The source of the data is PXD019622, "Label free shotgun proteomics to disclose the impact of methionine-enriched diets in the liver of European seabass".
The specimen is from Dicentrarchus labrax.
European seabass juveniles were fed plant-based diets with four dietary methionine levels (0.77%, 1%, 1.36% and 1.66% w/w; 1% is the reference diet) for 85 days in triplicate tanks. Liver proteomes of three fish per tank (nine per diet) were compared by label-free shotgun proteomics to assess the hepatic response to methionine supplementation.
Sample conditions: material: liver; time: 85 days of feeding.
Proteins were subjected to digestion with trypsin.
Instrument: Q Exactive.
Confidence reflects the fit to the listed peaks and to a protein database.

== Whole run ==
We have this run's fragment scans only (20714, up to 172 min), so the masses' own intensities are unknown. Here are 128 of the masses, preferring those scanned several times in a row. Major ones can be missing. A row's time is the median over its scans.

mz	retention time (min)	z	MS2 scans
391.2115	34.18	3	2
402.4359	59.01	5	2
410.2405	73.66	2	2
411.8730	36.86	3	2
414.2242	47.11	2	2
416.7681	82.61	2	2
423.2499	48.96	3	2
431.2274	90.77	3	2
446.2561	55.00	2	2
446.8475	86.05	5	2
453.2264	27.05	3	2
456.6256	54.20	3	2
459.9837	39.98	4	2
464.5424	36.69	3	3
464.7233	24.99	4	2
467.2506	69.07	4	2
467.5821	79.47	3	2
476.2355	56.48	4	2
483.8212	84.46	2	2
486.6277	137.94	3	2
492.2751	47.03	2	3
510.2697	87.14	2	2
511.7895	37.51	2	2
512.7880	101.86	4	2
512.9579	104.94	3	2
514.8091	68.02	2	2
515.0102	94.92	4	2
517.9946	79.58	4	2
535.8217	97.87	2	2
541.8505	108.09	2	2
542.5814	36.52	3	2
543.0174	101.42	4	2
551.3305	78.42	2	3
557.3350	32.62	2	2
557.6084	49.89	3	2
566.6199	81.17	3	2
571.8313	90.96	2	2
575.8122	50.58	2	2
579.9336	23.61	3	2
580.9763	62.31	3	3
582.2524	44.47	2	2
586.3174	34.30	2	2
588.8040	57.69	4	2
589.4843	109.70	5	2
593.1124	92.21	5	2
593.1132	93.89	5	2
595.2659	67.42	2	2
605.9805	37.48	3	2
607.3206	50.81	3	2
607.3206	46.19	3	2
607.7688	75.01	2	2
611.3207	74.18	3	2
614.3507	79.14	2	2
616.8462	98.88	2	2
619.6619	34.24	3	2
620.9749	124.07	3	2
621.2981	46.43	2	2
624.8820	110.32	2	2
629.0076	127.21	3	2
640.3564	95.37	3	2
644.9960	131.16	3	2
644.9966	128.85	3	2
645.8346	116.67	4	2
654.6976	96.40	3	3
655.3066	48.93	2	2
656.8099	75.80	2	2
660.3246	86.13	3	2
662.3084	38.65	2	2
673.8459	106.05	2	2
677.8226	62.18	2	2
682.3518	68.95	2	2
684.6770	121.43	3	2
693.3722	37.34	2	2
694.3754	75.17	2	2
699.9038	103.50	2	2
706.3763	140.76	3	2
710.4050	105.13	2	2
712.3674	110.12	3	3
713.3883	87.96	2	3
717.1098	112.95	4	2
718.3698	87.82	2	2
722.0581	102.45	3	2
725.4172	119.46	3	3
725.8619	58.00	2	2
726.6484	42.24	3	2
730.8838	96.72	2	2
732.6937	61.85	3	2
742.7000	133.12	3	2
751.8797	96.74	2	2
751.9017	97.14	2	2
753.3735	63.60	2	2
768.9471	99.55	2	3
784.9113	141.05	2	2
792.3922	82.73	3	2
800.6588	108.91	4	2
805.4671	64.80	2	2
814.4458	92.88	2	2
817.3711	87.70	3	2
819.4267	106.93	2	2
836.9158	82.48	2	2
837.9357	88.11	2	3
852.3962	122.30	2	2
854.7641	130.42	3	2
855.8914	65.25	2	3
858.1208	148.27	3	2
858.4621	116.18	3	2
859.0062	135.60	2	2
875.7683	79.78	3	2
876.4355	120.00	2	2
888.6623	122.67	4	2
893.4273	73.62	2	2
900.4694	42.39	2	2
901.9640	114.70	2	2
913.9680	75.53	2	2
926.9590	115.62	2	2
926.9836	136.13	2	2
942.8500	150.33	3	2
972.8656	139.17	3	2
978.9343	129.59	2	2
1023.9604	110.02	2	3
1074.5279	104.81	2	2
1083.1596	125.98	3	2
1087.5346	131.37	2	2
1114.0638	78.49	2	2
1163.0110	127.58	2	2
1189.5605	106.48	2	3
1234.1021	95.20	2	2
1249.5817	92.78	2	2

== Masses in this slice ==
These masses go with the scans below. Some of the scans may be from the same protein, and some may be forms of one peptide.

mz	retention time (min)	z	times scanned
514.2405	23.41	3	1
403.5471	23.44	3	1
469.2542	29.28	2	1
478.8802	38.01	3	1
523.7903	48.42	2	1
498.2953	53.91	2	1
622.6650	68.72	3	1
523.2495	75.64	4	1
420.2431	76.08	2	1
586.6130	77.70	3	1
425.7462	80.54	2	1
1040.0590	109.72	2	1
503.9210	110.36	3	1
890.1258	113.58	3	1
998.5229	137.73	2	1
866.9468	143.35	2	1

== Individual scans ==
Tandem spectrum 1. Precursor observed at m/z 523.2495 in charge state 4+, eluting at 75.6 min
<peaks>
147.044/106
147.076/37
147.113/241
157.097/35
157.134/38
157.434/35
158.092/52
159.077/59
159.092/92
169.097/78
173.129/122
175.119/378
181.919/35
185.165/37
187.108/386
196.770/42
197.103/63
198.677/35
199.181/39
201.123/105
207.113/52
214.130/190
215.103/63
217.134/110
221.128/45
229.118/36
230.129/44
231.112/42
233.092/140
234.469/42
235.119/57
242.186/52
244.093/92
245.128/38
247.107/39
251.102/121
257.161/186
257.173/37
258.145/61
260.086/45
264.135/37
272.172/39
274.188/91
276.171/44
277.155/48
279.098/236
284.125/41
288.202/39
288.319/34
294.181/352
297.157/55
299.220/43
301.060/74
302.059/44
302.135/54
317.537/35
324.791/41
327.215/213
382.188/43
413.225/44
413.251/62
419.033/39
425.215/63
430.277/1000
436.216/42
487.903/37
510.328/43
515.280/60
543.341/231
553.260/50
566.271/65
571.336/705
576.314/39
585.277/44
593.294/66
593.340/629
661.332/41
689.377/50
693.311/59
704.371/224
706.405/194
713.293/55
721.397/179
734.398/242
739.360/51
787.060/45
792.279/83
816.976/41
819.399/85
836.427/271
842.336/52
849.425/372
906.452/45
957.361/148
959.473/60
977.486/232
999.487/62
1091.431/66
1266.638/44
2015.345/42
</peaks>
Annotation: 147.113: y1+, 294.181: y2+, 553.260: y5+, 713.293: y6+, 842.336: y7+, 957.361: y8+, 906.452: y16++, 279.098: b2+, 276.171: y2-H2O+, 277.155: y2-NH3+, 251.102: a2+
Shortlist:
1. YDVSLKDALKDEC[+57.0215]SGDFK (good)
Protein: Annexin (anxa13, A0A8P4GHC2)

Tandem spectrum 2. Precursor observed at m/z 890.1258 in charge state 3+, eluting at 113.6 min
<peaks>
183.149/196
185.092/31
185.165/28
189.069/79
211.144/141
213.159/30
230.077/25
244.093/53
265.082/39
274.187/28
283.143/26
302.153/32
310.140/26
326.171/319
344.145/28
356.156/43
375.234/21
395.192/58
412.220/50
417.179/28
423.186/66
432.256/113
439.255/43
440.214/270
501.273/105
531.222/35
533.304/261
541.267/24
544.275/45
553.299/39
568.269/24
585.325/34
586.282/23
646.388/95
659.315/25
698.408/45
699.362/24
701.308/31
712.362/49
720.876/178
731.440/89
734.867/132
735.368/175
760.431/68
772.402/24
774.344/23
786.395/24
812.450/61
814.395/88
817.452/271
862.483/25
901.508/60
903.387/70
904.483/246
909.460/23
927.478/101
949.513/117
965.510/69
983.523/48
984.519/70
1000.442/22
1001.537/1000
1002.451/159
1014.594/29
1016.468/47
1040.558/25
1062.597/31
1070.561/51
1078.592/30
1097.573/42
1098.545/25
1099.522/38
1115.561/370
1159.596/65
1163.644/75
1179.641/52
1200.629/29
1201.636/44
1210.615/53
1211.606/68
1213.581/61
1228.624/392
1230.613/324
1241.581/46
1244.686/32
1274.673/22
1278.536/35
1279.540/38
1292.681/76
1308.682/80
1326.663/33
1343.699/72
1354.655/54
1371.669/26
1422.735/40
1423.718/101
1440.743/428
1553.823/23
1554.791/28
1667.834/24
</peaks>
Annotation: 274.187: y2+, 375.234: y3+, 432.256: y4+, 533.304: y5+, 646.388: y6+, 760.431: y7+, 817.452: y8+, 904.483: y9+, 1001.537: y10+, 501.273: y10++, 1230.613: y12+, 1343.699: y13+, 1440.743: y14+, 720.876: y14++, 1553.823: y15+, 189.069: b2+, 302.153: b3+, 417.179: b4+, 531.222: b5+, 659.315: b6+, 774.344: b7+, 903.387: b8+, 1002.451: b9+, 1228.624: b11+, 1667.834: b15+, 983.523: y10-H2O+, 984.519: y10-NH3+, 1097.573: y11-H2O+, 1098.545: y11-NH3+, 1213.581: y12-NH3+, 1326.663: y13-NH3+, 1422.735: y14-H2O+, 1423.718: y14-NH3+, 712.362: y14-NH3++, 1210.615: b11-H2O+, 1211.606: b11-NH3+, 1200.629: a11+, 183.149: internal LP-CO, 185.092: internal PS, 185.165: internal VL-CO, 211.144: internal LP, 213.159: internal VL, 230.077: internal N[+0.9840]N, 326.171: internal PLD, 344.145: internal DEV, 356.156: internal NPSG, 439.255: internal LPLD, 440.214: internal PLDN
Shortlist:
1. MGLN[+0.9840]NKDEVLLPLDNPSGNITGTVR (good)
2. MGLNN[+0.9840]KDEVLLPLDNPSGNITGTVR (speculative)
The site of the modification is ambiguous.
Protein: Uricase (uox, A0A8C4IAE6)

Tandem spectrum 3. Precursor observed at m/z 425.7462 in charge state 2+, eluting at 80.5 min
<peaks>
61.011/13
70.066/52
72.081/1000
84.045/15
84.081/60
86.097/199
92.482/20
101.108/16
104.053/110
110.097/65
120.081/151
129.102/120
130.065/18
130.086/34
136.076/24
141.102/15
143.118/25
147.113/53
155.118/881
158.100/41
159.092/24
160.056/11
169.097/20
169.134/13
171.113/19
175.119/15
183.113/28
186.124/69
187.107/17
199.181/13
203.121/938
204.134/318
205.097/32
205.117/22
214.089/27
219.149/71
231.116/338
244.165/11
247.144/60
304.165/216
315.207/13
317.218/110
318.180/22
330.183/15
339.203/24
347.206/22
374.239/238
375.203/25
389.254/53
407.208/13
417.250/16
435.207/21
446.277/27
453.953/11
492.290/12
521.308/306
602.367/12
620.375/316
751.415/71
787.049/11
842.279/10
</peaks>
Annotation: 147.113: y1+, 204.134: y2+, 317.218: y3+, 374.239: y4+, 521.308: y5+, 620.375: y6+, 751.415: y7+, 231.116: b2+, 330.183: b3+, 129.102: y1-H2O+, 130.086: y1-NH3+, 186.124: y2-H2O+, 187.107: y2-NH3+, 203.121: a2+, 143.118: internal GL-CO, 171.113: internal GL, 205.097: internal FG, 219.149: internal VF-CO, 247.144: internal VF, 304.165: internal VFG, 318.180: internal FGL, 375.203: internal FGLG, 417.250: internal VFGL, 435.207: internal MVFG, 72.081: V immonium, 84.081: K-NH3 immonium, 86.097: L/I immonium, 101.108: K immonium, 104.053: M immonium, 120.081: F immonium
Shortlist:
1. VMVFGLGK (firm)
Protein: Cytochrome P450 1A1 (cyp1a1, P79716)

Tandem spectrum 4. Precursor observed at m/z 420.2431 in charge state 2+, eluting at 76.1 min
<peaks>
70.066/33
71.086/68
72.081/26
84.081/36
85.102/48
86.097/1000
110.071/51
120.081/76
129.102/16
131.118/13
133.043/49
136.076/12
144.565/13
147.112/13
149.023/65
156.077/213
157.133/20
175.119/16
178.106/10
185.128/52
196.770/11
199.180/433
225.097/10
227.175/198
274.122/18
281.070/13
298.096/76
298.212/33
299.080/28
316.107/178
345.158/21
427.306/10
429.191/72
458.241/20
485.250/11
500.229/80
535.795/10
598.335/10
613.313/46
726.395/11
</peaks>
Annotation: 156.077: y1+, 316.107: y2+, 429.191: y3+, 500.229: y4+, 613.313: y5+, 726.395: y6+, 227.175: b2+, 298.096: y2-H2O+, 199.180: a2+, 157.133: internal LA-CO, 185.128: internal LA, 274.122: internal IC[+57.0215], 298.212: internal LLA, 345.158: internal AIC[+57.0215], 458.241: internal LAIC[+57.0215], 86.097: L/I immonium, 110.071: H immonium, 133.043: C(cam) immonium
Shortlist:
1. LLLAIC[+57.0215]H (firm)
Protein: Annexin (anxa13, A0A8P4GHC2)

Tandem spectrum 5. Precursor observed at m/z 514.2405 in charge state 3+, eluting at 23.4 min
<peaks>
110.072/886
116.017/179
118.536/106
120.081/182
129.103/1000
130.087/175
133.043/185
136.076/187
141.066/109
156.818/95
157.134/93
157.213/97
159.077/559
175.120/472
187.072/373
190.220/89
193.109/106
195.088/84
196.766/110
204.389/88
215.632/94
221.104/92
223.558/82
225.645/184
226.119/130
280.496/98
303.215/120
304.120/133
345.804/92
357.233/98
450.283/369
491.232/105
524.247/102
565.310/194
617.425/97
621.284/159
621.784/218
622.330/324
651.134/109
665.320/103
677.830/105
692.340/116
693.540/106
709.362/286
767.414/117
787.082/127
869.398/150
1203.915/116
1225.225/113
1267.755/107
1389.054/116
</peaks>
Annotation: 175.120: y1+, 303.215: y2+, 450.283: y3+, 225.645: y3++, 565.310: y4+, 622.330: y5+, 709.362: y6+, 869.398: y7+, 621.284: y10++, 677.830: y11++, 187.072: b2+, 692.340: y6-NH3+, 159.077: a2+, 120.081: F immonium, 133.043: C(cam) immonium, 621.784: y10++ isotope
Shortlist:
1. DALKDEC[+57.0215]SGDFKR (firm)
Protein: Annexin (anxa13, A0A8P4GHC2)

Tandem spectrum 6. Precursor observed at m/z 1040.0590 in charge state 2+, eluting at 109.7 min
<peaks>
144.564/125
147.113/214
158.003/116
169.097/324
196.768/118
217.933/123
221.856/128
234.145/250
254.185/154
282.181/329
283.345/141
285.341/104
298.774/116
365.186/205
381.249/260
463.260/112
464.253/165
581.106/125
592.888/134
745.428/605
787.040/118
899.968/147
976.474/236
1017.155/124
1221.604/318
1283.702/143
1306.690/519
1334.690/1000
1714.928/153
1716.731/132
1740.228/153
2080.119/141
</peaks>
Annotation: 147.113: y1+, 234.145: y2+, 365.186: y3+, 464.253: y4+, 745.428: y7+, 1221.604: b12+, 1334.690: b13+, 1714.928: b17+, 1306.690: a13+, 169.097: internal PA, 282.181: internal AIP, 381.249: internal PALV
Shortlist:
1. RYAIC[+57.0215]SAVAASAIPALVMSK (good)
Protein: Ribosomal protein L4 (rpl4, A0A8C4DWV1)

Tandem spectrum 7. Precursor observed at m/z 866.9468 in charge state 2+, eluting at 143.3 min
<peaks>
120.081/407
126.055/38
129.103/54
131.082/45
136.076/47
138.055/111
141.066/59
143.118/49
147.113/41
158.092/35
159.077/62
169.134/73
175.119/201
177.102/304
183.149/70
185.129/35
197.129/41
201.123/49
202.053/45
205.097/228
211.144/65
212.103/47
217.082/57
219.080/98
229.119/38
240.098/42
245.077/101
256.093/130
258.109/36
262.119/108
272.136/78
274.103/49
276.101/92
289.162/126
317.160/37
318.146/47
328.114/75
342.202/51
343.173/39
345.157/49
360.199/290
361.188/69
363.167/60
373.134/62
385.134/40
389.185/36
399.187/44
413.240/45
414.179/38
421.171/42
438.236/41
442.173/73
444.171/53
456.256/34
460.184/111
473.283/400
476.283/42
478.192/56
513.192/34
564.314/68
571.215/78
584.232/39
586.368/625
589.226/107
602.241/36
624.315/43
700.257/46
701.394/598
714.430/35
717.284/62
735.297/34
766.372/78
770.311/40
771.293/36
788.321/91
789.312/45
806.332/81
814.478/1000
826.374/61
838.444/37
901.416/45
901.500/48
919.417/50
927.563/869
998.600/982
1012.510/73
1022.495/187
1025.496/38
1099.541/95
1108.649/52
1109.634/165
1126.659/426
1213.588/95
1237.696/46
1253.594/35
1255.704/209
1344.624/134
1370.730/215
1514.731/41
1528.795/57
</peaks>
Annotation: 175.119: y1+, 289.162: y2+, 360.199: y3+, 473.283: y4+, 586.368: y5+, 701.394: y6+, 814.478: y7+, 927.563: y8+, 998.600: y9+, 1126.659: y10+, 1255.704: y11+, 1370.730: y12+, 1528.795: y14+, 838.444: y15++, 205.097: b2+, 262.119: b3+, 363.167: b4+, 478.192: b5+, 735.297: b7+, 806.332: b8+, 919.417: b9+, 158.092: y1-NH3+, 272.136: y2-NH3+, 343.173: y3-NH3+, 456.256: y4-NH3+, 1108.649: y10-H2O+, 1109.634: y10-NH3+, 1237.696: y11-H2O+, 345.157: b4-H2O+, 460.184: b5-H2O+, 589.226: b6-H2O+, 717.284: b7-H2O+, 788.321: b8-H2O+, 789.312: b8-NH3+, 177.102: a2+, 131.082: internal GT-CO, 141.066: internal GT-H2O, 159.077: internal GT, 185.129: internal AI, 201.123: internal ID-CO, 217.082: internal TD, 229.119: internal ID, 240.098: internal EQ-H2O, 245.077: internal DE, 256.093: internal GTD-H2O, 258.109: internal EQ, 274.103: internal GTD, 342.202: internal IID, 373.134: internal DEQ, 413.240: internal AIID, 421.171: internal FGTD, 444.171: internal DEQA, 120.081: F immonium
Shortlist:
1. GFGTDEQAIIDILANR (firm)
Protein: Annexin (anxa13, A0A8P4GHC2)

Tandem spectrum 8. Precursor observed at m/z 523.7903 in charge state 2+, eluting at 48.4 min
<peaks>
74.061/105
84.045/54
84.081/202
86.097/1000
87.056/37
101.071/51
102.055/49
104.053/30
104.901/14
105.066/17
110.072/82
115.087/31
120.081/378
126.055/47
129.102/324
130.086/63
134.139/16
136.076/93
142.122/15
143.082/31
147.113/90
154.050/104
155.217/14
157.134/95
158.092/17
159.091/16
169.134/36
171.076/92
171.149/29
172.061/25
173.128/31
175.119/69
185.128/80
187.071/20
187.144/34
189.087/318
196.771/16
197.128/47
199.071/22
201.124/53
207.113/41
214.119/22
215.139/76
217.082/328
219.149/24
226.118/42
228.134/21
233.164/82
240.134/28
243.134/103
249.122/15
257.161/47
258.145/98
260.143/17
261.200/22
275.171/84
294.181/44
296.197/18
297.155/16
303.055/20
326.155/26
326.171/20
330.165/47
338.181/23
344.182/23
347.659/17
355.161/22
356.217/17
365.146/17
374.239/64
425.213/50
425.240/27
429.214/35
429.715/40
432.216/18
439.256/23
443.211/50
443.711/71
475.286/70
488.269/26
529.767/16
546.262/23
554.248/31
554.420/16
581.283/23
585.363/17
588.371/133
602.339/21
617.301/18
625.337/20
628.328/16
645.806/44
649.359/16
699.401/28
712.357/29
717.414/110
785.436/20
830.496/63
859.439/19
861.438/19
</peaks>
Annotation: 147.113: y1+, 275.171: y2+, 374.239: y3+, 475.286: y4+, 588.371: y5+, 717.414: y6+, 830.496: y7+, 217.082: b2+, 330.165: b3+, 129.102: y1-H2O+, 130.086: y1-NH3+, 257.161: y2-H2O+, 258.145: y2-NH3+, 699.401: y6-H2O+, 199.071: b2-H2O+, 189.087: a2+, 326.171: internal ELT-H2O, 344.182: internal ELT, 356.217: internal LEL, 74.061: T immonium, 84.045: E-H2O immonium, 84.081: K-NH3 immonium, 86.097: L/I immonium, 101.071: Q immonium, 102.055: E immonium
Shortlist:
1. SELELTVQK (firm)
Protein: Plectin b (plecb, A0A8C4DZ82)

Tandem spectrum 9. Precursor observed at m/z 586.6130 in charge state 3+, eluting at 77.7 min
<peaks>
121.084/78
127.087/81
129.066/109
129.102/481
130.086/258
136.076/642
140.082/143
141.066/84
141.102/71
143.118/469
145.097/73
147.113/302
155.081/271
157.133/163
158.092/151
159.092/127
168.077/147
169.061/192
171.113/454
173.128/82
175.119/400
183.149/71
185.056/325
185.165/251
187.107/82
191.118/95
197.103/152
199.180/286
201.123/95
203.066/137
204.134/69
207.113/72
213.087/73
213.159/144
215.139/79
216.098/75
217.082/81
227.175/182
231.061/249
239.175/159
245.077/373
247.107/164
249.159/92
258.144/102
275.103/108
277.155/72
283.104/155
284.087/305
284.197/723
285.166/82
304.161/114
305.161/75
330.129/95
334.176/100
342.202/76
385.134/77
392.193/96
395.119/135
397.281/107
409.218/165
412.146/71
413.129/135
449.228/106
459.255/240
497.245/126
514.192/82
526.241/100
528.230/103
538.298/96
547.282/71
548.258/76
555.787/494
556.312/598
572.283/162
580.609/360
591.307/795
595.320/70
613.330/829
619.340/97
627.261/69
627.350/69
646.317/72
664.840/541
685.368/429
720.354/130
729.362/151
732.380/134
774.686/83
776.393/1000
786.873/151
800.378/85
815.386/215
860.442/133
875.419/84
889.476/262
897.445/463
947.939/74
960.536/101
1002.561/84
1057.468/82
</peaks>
Annotation: 175.119: y1+, 409.218: y3+, 572.283: y4+, 685.368: y5+, 897.445: y7+, 449.228: y7++, 555.787: y9++, 591.307: y10++, 664.840: y11++, 729.362: y12++, 786.873: y13++, 815.386: y14++, 305.161: y2-NH3+, 392.193: y3-NH3+, 720.354: y12-H2O++, 168.077: b2-H2O+, 169.061: b2-NH3+, 283.104: b3-H2O+, 284.087: b3-NH3+, 412.146: b4-H2O+, 413.129: b4-NH3+, 528.230: b10-H2O++, 158.092: a2+, 580.609: precursor-H2O+++, 285.166: internal AGR, 136.076: Y immonium
Shortlist:
1. QGDEFAGRPDLYSFR (firm)
Protein: Cytochrome P450 1A1 (cyp1a1, P79716)

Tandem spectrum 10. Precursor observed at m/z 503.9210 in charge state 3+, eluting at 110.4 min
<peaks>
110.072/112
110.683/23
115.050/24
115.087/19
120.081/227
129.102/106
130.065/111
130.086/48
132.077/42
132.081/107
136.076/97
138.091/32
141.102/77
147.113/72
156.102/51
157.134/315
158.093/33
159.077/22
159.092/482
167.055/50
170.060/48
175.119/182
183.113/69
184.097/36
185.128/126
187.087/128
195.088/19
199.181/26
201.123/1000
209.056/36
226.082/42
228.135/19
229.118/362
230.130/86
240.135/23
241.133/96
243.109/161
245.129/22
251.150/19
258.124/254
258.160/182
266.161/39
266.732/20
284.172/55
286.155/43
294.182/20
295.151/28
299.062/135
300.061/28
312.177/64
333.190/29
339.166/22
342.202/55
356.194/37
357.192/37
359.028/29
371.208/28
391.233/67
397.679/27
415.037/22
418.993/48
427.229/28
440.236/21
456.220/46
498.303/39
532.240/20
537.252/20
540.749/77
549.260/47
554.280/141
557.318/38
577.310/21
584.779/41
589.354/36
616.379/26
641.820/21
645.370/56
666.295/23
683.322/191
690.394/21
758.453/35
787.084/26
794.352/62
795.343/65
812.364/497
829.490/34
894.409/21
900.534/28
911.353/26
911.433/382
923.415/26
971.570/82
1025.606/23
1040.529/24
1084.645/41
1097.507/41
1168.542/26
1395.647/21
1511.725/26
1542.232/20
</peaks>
Annotation: 175.119: y1+, 312.177: y2+, 440.236: y3+, 554.280: y4+, 683.322: y5+, 812.364: y6+, 911.433: y7+, 456.220: y7++, 1097.507: y8+, 549.260: y8++, 1168.542: y9+, 584.779: y9++, 229.118: b2+, 342.202: b3+, 158.093: y1-NH3+, 295.151: y2-NH3+, 537.252: y4-NH3+, 666.295: y5-NH3+, 794.352: y6-H2O+, 795.343: y6-NH3+, 397.679: y6-H2O++, 894.409: y7-NH3+, 540.749: y8-NH3++, 201.123: a2+, 157.134: internal LA-CO, 185.128: internal LA, 230.130: internal AW-CO, 243.109: internal NQ, 258.124: internal AW, 258.160: internal WV-CO, 286.155: internal WV, 357.192: internal AWV, 371.208: internal LAW, 110.072: H immonium, 159.092: W immonium
Shortlist:
1. DLLAWVEENQHR (firm)
Protein: Plectin b (plecb, A0A8C4DZ82)

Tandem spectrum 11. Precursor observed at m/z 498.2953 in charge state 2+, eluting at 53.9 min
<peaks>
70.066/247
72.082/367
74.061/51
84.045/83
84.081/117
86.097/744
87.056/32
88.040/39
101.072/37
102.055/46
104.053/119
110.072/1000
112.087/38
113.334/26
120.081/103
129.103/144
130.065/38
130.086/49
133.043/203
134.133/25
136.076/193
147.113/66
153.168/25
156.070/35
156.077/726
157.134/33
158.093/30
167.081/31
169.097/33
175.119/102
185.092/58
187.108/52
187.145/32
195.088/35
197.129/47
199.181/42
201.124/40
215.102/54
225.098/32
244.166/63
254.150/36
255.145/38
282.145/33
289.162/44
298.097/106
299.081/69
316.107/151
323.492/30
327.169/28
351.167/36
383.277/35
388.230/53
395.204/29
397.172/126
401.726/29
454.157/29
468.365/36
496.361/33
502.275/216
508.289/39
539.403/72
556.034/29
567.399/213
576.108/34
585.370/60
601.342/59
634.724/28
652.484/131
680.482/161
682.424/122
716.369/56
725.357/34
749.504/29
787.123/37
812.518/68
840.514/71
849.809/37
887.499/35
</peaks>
Relative to scan 4, the neutral mass is about 156.10 Da heavier. Shared peaks include scan 4's y1+ and y2+. Shifted by that mass: that scan's b2+ to 383.277 (b3+ here).
Annotation: 156.077: y1+, 316.107: y2+, 383.277: b3+, 496.361: b4+, 567.399: b5+, 680.482: b6+, 840.514: b7+, 298.097: y2-H2O+, 468.365: a4+, 539.403: a5+, 652.484: a6+, 812.518: a7+, 86.097: L/I immonium, 110.072: H immonium, 112.087: R-NH3 immonium, 133.043: C(cam) immonium
Shortlist:
1. RLLLAIC[+57.0215]H (firm)
Protein: Annexin (anxa13, A0A8P4GHC2)

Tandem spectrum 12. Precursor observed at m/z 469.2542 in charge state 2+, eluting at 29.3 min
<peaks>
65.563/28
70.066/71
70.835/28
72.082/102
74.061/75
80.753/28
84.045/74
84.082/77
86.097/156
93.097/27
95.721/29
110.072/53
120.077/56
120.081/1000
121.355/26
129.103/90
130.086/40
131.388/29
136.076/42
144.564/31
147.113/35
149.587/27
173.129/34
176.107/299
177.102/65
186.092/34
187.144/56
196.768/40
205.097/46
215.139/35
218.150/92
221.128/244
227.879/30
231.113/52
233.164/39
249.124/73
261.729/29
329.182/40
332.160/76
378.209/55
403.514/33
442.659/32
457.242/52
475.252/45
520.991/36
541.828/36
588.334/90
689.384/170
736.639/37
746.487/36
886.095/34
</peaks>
Annotation: 147.113: y1+, 218.150: y2+, 475.252: y4+, 588.334: y5+, 689.384: y6+, 249.124: b2+, 129.103: y1-H2O+, 130.086: y1-NH3+, 329.182: y3-H2O+, 457.242: y4-H2O+, 231.113: b2-H2O+, 332.160: b3-H2O+, 221.128: a2+, 187.144: internal TL-CO, 215.139: internal TL, 74.061: T immonium, 84.045: E-H2O immonium, 84.082: K-NH3 immonium, 86.097: L/I immonium, 120.081: F immonium
Shortlist:
1. FTTLQEAK (firm)
Protein: Uricase (uox, A0A8C4IAE6)

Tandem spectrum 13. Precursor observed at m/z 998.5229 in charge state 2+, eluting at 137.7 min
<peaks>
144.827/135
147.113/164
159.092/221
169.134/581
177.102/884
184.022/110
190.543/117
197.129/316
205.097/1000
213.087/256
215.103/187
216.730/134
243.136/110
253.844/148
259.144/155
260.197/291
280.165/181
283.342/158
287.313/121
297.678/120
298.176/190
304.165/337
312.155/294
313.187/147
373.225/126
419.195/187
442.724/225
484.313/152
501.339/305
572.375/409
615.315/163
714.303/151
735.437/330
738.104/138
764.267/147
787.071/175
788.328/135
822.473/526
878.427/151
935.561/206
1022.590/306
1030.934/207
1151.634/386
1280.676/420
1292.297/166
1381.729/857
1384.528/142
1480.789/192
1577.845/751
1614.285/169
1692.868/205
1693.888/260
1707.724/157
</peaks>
Annotation: 147.113: y1+, 260.197: y2+, 501.339: y4+, 572.375: y5+, 735.437: y6+, 822.473: y7+, 935.561: y8+, 1022.590: y9+, 1151.634: y10+, 1280.676: y11+, 1381.729: y12+, 1480.789: y13+, 1577.845: y14+, 1692.868: y15+, 205.097: b2+, 304.165: b3+, 419.195: b4+, 615.315: b6+, 484.313: y4-NH3+, 177.102: a2+, 169.134: internal PV-CO, 197.129: internal PV, 213.087: internal DP, 215.103: internal VD, 280.165: internal PVT-H2O, 298.176: internal PVT, 312.155: internal VDP, 313.187: internal AQL
Shortlist:
1. GFVDPVTEESLSYAQLLK (good)
Protein: Plectin b (plecb, A0A8C4DZ82)

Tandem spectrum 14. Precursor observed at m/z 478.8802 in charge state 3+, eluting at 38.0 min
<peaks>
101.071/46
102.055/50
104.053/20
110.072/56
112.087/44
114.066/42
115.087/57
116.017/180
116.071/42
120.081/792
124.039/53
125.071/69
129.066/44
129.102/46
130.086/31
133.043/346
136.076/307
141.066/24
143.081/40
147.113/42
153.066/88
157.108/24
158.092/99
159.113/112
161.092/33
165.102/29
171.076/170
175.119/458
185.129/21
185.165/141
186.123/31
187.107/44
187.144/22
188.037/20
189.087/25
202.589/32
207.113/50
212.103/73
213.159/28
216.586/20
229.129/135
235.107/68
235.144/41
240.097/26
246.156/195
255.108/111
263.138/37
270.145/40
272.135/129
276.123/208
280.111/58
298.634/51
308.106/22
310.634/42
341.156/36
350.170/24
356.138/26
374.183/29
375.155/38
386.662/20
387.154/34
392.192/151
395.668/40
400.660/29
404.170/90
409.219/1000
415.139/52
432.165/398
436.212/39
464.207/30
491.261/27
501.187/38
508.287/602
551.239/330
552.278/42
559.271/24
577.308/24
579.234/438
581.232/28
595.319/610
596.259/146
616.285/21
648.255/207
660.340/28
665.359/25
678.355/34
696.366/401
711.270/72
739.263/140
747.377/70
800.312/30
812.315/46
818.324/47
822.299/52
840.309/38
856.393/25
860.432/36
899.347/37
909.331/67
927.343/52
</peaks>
Annotation: 175.119: y1+, 246.156: y2+, 409.219: y3+, 508.287: y4+, 595.319: y5+, 696.366: y6+, 856.393: y7+, 272.135: b2+, 432.165: b3+, 216.586: b3++, 579.234: b4+, 739.263: b5+, 840.309: b6+, 927.343: b7+, 157.108: y1-H2O+, 158.092: y1-NH3+, 229.129: y2-NH3+, 392.192: y3-NH3+, 491.261: y4-NH3+, 577.308: y5-H2O+, 678.355: y6-H2O+, 255.108: b2-NH3+, 415.139: b3-NH3+, 822.299: b6-H2O+, 909.331: b7-H2O+, 404.170: a3+, 551.239: a4+, 711.270: a5+, 812.315: a6+, 899.347: a7+, 159.113: internal SV-CO, 161.092: internal TS-CO, 171.076: internal TS-H2O, 187.107: internal SV, 189.087: internal TS, 207.113: internal YA-CO, 235.107: internal YA, 235.144: internal VY-CO, 263.138: internal VY, 280.111: internal C[+57.0215]F-CO, 308.106: internal C[+57.0215]F, 350.170: internal SVY, 464.207: internal RC[+57.0215]F, 112.087: R-NH3 immonium, 120.081: F immonium, 133.043: C(cam) immonium, 136.076: Y immonium
Shortlist:
1. DRC[+57.0215]FC[+57.0215]TSVYAR (firm)
Protein: Uricase (uox, A0A8C4IAE6)

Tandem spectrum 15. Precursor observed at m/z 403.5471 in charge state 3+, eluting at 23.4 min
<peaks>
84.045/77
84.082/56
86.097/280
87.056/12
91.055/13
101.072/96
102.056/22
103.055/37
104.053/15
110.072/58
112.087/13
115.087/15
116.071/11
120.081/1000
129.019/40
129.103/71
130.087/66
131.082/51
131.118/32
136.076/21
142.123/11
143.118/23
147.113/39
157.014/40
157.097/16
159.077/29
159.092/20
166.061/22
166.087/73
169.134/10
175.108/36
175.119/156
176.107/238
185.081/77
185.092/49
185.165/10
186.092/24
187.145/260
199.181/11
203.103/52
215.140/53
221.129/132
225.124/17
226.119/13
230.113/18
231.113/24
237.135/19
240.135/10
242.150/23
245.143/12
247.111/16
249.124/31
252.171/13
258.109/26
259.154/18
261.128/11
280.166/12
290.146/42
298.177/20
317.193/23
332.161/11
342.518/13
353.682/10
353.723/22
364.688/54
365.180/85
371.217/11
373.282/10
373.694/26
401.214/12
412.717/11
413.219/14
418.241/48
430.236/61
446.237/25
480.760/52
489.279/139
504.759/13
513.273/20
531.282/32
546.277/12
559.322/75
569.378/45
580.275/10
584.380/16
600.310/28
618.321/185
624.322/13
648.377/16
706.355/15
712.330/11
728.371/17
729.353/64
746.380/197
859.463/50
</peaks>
Compared with scan 12, the neutral mass is about 271.13 Da heavier. Recurring here: that scan's b2+. Shifted by that mass: that scan's y1+ to 418.241 (y3+ here), y2+ to 489.279 (y4+ here), y4+ to 746.380 (y6+ here), y5+ to 859.463 (y7+ here).
Annotation: 175.119: y1+, 290.146: y2+, 418.241: y3+, 489.279: y4+, 245.143: y4++, 618.321: y5+, 746.380: y6+, 373.694: y6++, 859.463: y7+, 430.236: y7++, 480.760: y8++, 531.282: y9++, 249.124: b2+, 401.214: y3-NH3+, 600.310: y5-H2O+, 728.371: y6-H2O+, 729.353: y6-NH3+, 364.688: y6-H2O++, 365.180: y6-NH3++, 231.113: b2-H2O+, 332.161: b3-H2O+, 221.129: a2+, 175.108: internal TT-CO, 185.092: internal TT-H2O, 187.145: internal TL-CO, 203.103: internal TT, 215.140: internal TL, 230.113: internal QE-CO, 242.150: internal LQ, 258.109: internal QE, 84.045: E-H2O immonium, 84.082: K-NH3 immonium, 86.097: L/I immonium, 101.072: Q immonium, 102.056: E immonium, 112.087: R-NH3 immonium, 120.081: F immonium
Shortlist:
1. FTTLQEAKDR (firm)
Protein: Uricase (uox, A0A8C4IAE6)

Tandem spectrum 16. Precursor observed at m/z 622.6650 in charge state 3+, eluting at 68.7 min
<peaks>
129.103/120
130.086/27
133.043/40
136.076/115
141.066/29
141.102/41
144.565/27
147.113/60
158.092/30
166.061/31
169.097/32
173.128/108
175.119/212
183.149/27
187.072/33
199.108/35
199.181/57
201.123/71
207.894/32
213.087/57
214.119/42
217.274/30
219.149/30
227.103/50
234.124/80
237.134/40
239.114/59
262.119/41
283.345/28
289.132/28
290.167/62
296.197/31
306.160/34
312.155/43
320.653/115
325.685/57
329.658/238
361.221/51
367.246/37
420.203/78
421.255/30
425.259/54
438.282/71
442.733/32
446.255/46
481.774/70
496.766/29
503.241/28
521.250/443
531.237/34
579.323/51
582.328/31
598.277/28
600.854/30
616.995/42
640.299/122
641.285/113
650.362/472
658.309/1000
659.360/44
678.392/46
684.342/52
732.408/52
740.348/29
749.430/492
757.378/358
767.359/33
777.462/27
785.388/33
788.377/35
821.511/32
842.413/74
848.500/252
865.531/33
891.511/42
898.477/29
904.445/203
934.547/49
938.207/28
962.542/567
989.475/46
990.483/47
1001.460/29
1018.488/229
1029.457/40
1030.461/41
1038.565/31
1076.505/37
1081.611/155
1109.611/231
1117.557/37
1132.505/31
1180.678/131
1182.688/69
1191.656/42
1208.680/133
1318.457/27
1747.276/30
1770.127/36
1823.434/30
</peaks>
Annotation: 175.119: y1+, 306.160: y2+, 420.203: y3+, 521.250: y4+, 658.309: y5+, 329.658: y5++, 757.378: y6+, 904.445: y7+, 1018.488: y8+, 1117.557: y9+, 169.097: b2+, 438.282: b4+, 650.362: b6+, 325.685: b6++, 749.430: b7+, 848.500: b8+, 962.542: b9+, 481.774: b9++, 1109.611: b10+, 1208.680: b11+, 158.092: y1-NH3+, 289.132: y2-NH3+, 503.241: y4-H2O+, 640.299: y5-H2O+, 641.285: y5-NH3+, 320.653: y5-H2O++, 740.348: y6-NH3+, 1001.460: y8-NH3+, 421.255: b4-NH3+, 732.408: b7-NH3+, 1191.656: b11-NH3+, 141.102: a2+, 934.547: a9+, 1081.611: a10+, 1180.678: a11+, 616.995: precursor-NH3+++, 213.087: internal PD, 214.119: internal VN, 234.124: internal NF-CO, 237.134: internal VH, 239.114: internal HT, 262.119: internal NF, 312.155: internal PDV, 367.246: internal PIR, 579.323: internal PIRPD, 678.392: internal PIRPDV
Shortlist:
1. APIRPDVVNFVHTNMR (firm)
Protein: Ribosomal protein L4 (rpl4, A0A8C4DWV1)

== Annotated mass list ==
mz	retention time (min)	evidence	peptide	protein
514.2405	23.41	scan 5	DALKDEC[+57.0215]SGDFKR	anxa13
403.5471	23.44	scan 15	FTTLQEAKDR	uox
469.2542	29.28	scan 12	FTTLQEAK	uox
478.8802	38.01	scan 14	DRC[+57.0215]FC[+57.0215]TSVYAR	uox
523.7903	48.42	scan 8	SELELTVQK	plecb
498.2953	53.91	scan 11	RLLLAIC[+57.0215]H	anxa13
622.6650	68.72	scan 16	APIRPDVVNFVHTNMR	rpl4
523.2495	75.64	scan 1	YDVSLKDALKDEC[+57.0215]SGDFK	anxa13
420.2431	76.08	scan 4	LLLAIC[+57.0215]H	anxa13
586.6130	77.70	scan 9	QGDEFAGRPDLYSFR	cyp1a1
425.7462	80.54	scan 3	VMVFGLGK	cyp1a1
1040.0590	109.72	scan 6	RYAIC[+57.0215]SAVAASAIPALVMSK	rpl4
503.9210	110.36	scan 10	DLLAWVEENQHR	plecb
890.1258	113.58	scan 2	MGLN[+0.9840]NKDEVLLPLDNPSGNITGTVR (site uncertain)	uox
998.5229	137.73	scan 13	GFVDPVTEESLSYAQLLK	plecb
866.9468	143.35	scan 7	GFGTDEQAIIDILANR	anxa13

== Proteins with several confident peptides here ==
- Scans 1, 4, 5, 7 and 11: 5 peptides of Annexin (anxa13, A0A8P4GHC2). These scans cover residues 81-96 and 343-368 of its 368 residues.
- Scans 2, 12, 14 and 15: 4 peptides of Uricase (uox, A0A8C4IAE6). These scans cover residues 173-191 and 268-292 of its 299 residues.
- Scans 3 and 9: 2 peptides of Cytochrome P450 1A1 (cyp1a1, P79716). These scans cover residues 104-118 and 454-461 of its 520 residues.
- Scans 6 and 16: 2 peptides of Ribosomal protein L4 (rpl4, A0A8C4DWV1). These scans cover residues 20-35 and 111-130 of its 389 residues.
- Scans 8, 10 and 13: 3 peptides of Plectin b (plecb, A0A8C4DZ82). These scans cover residues 1666-1677, 2212-2220 and 4971-4988 of its 5660 residues.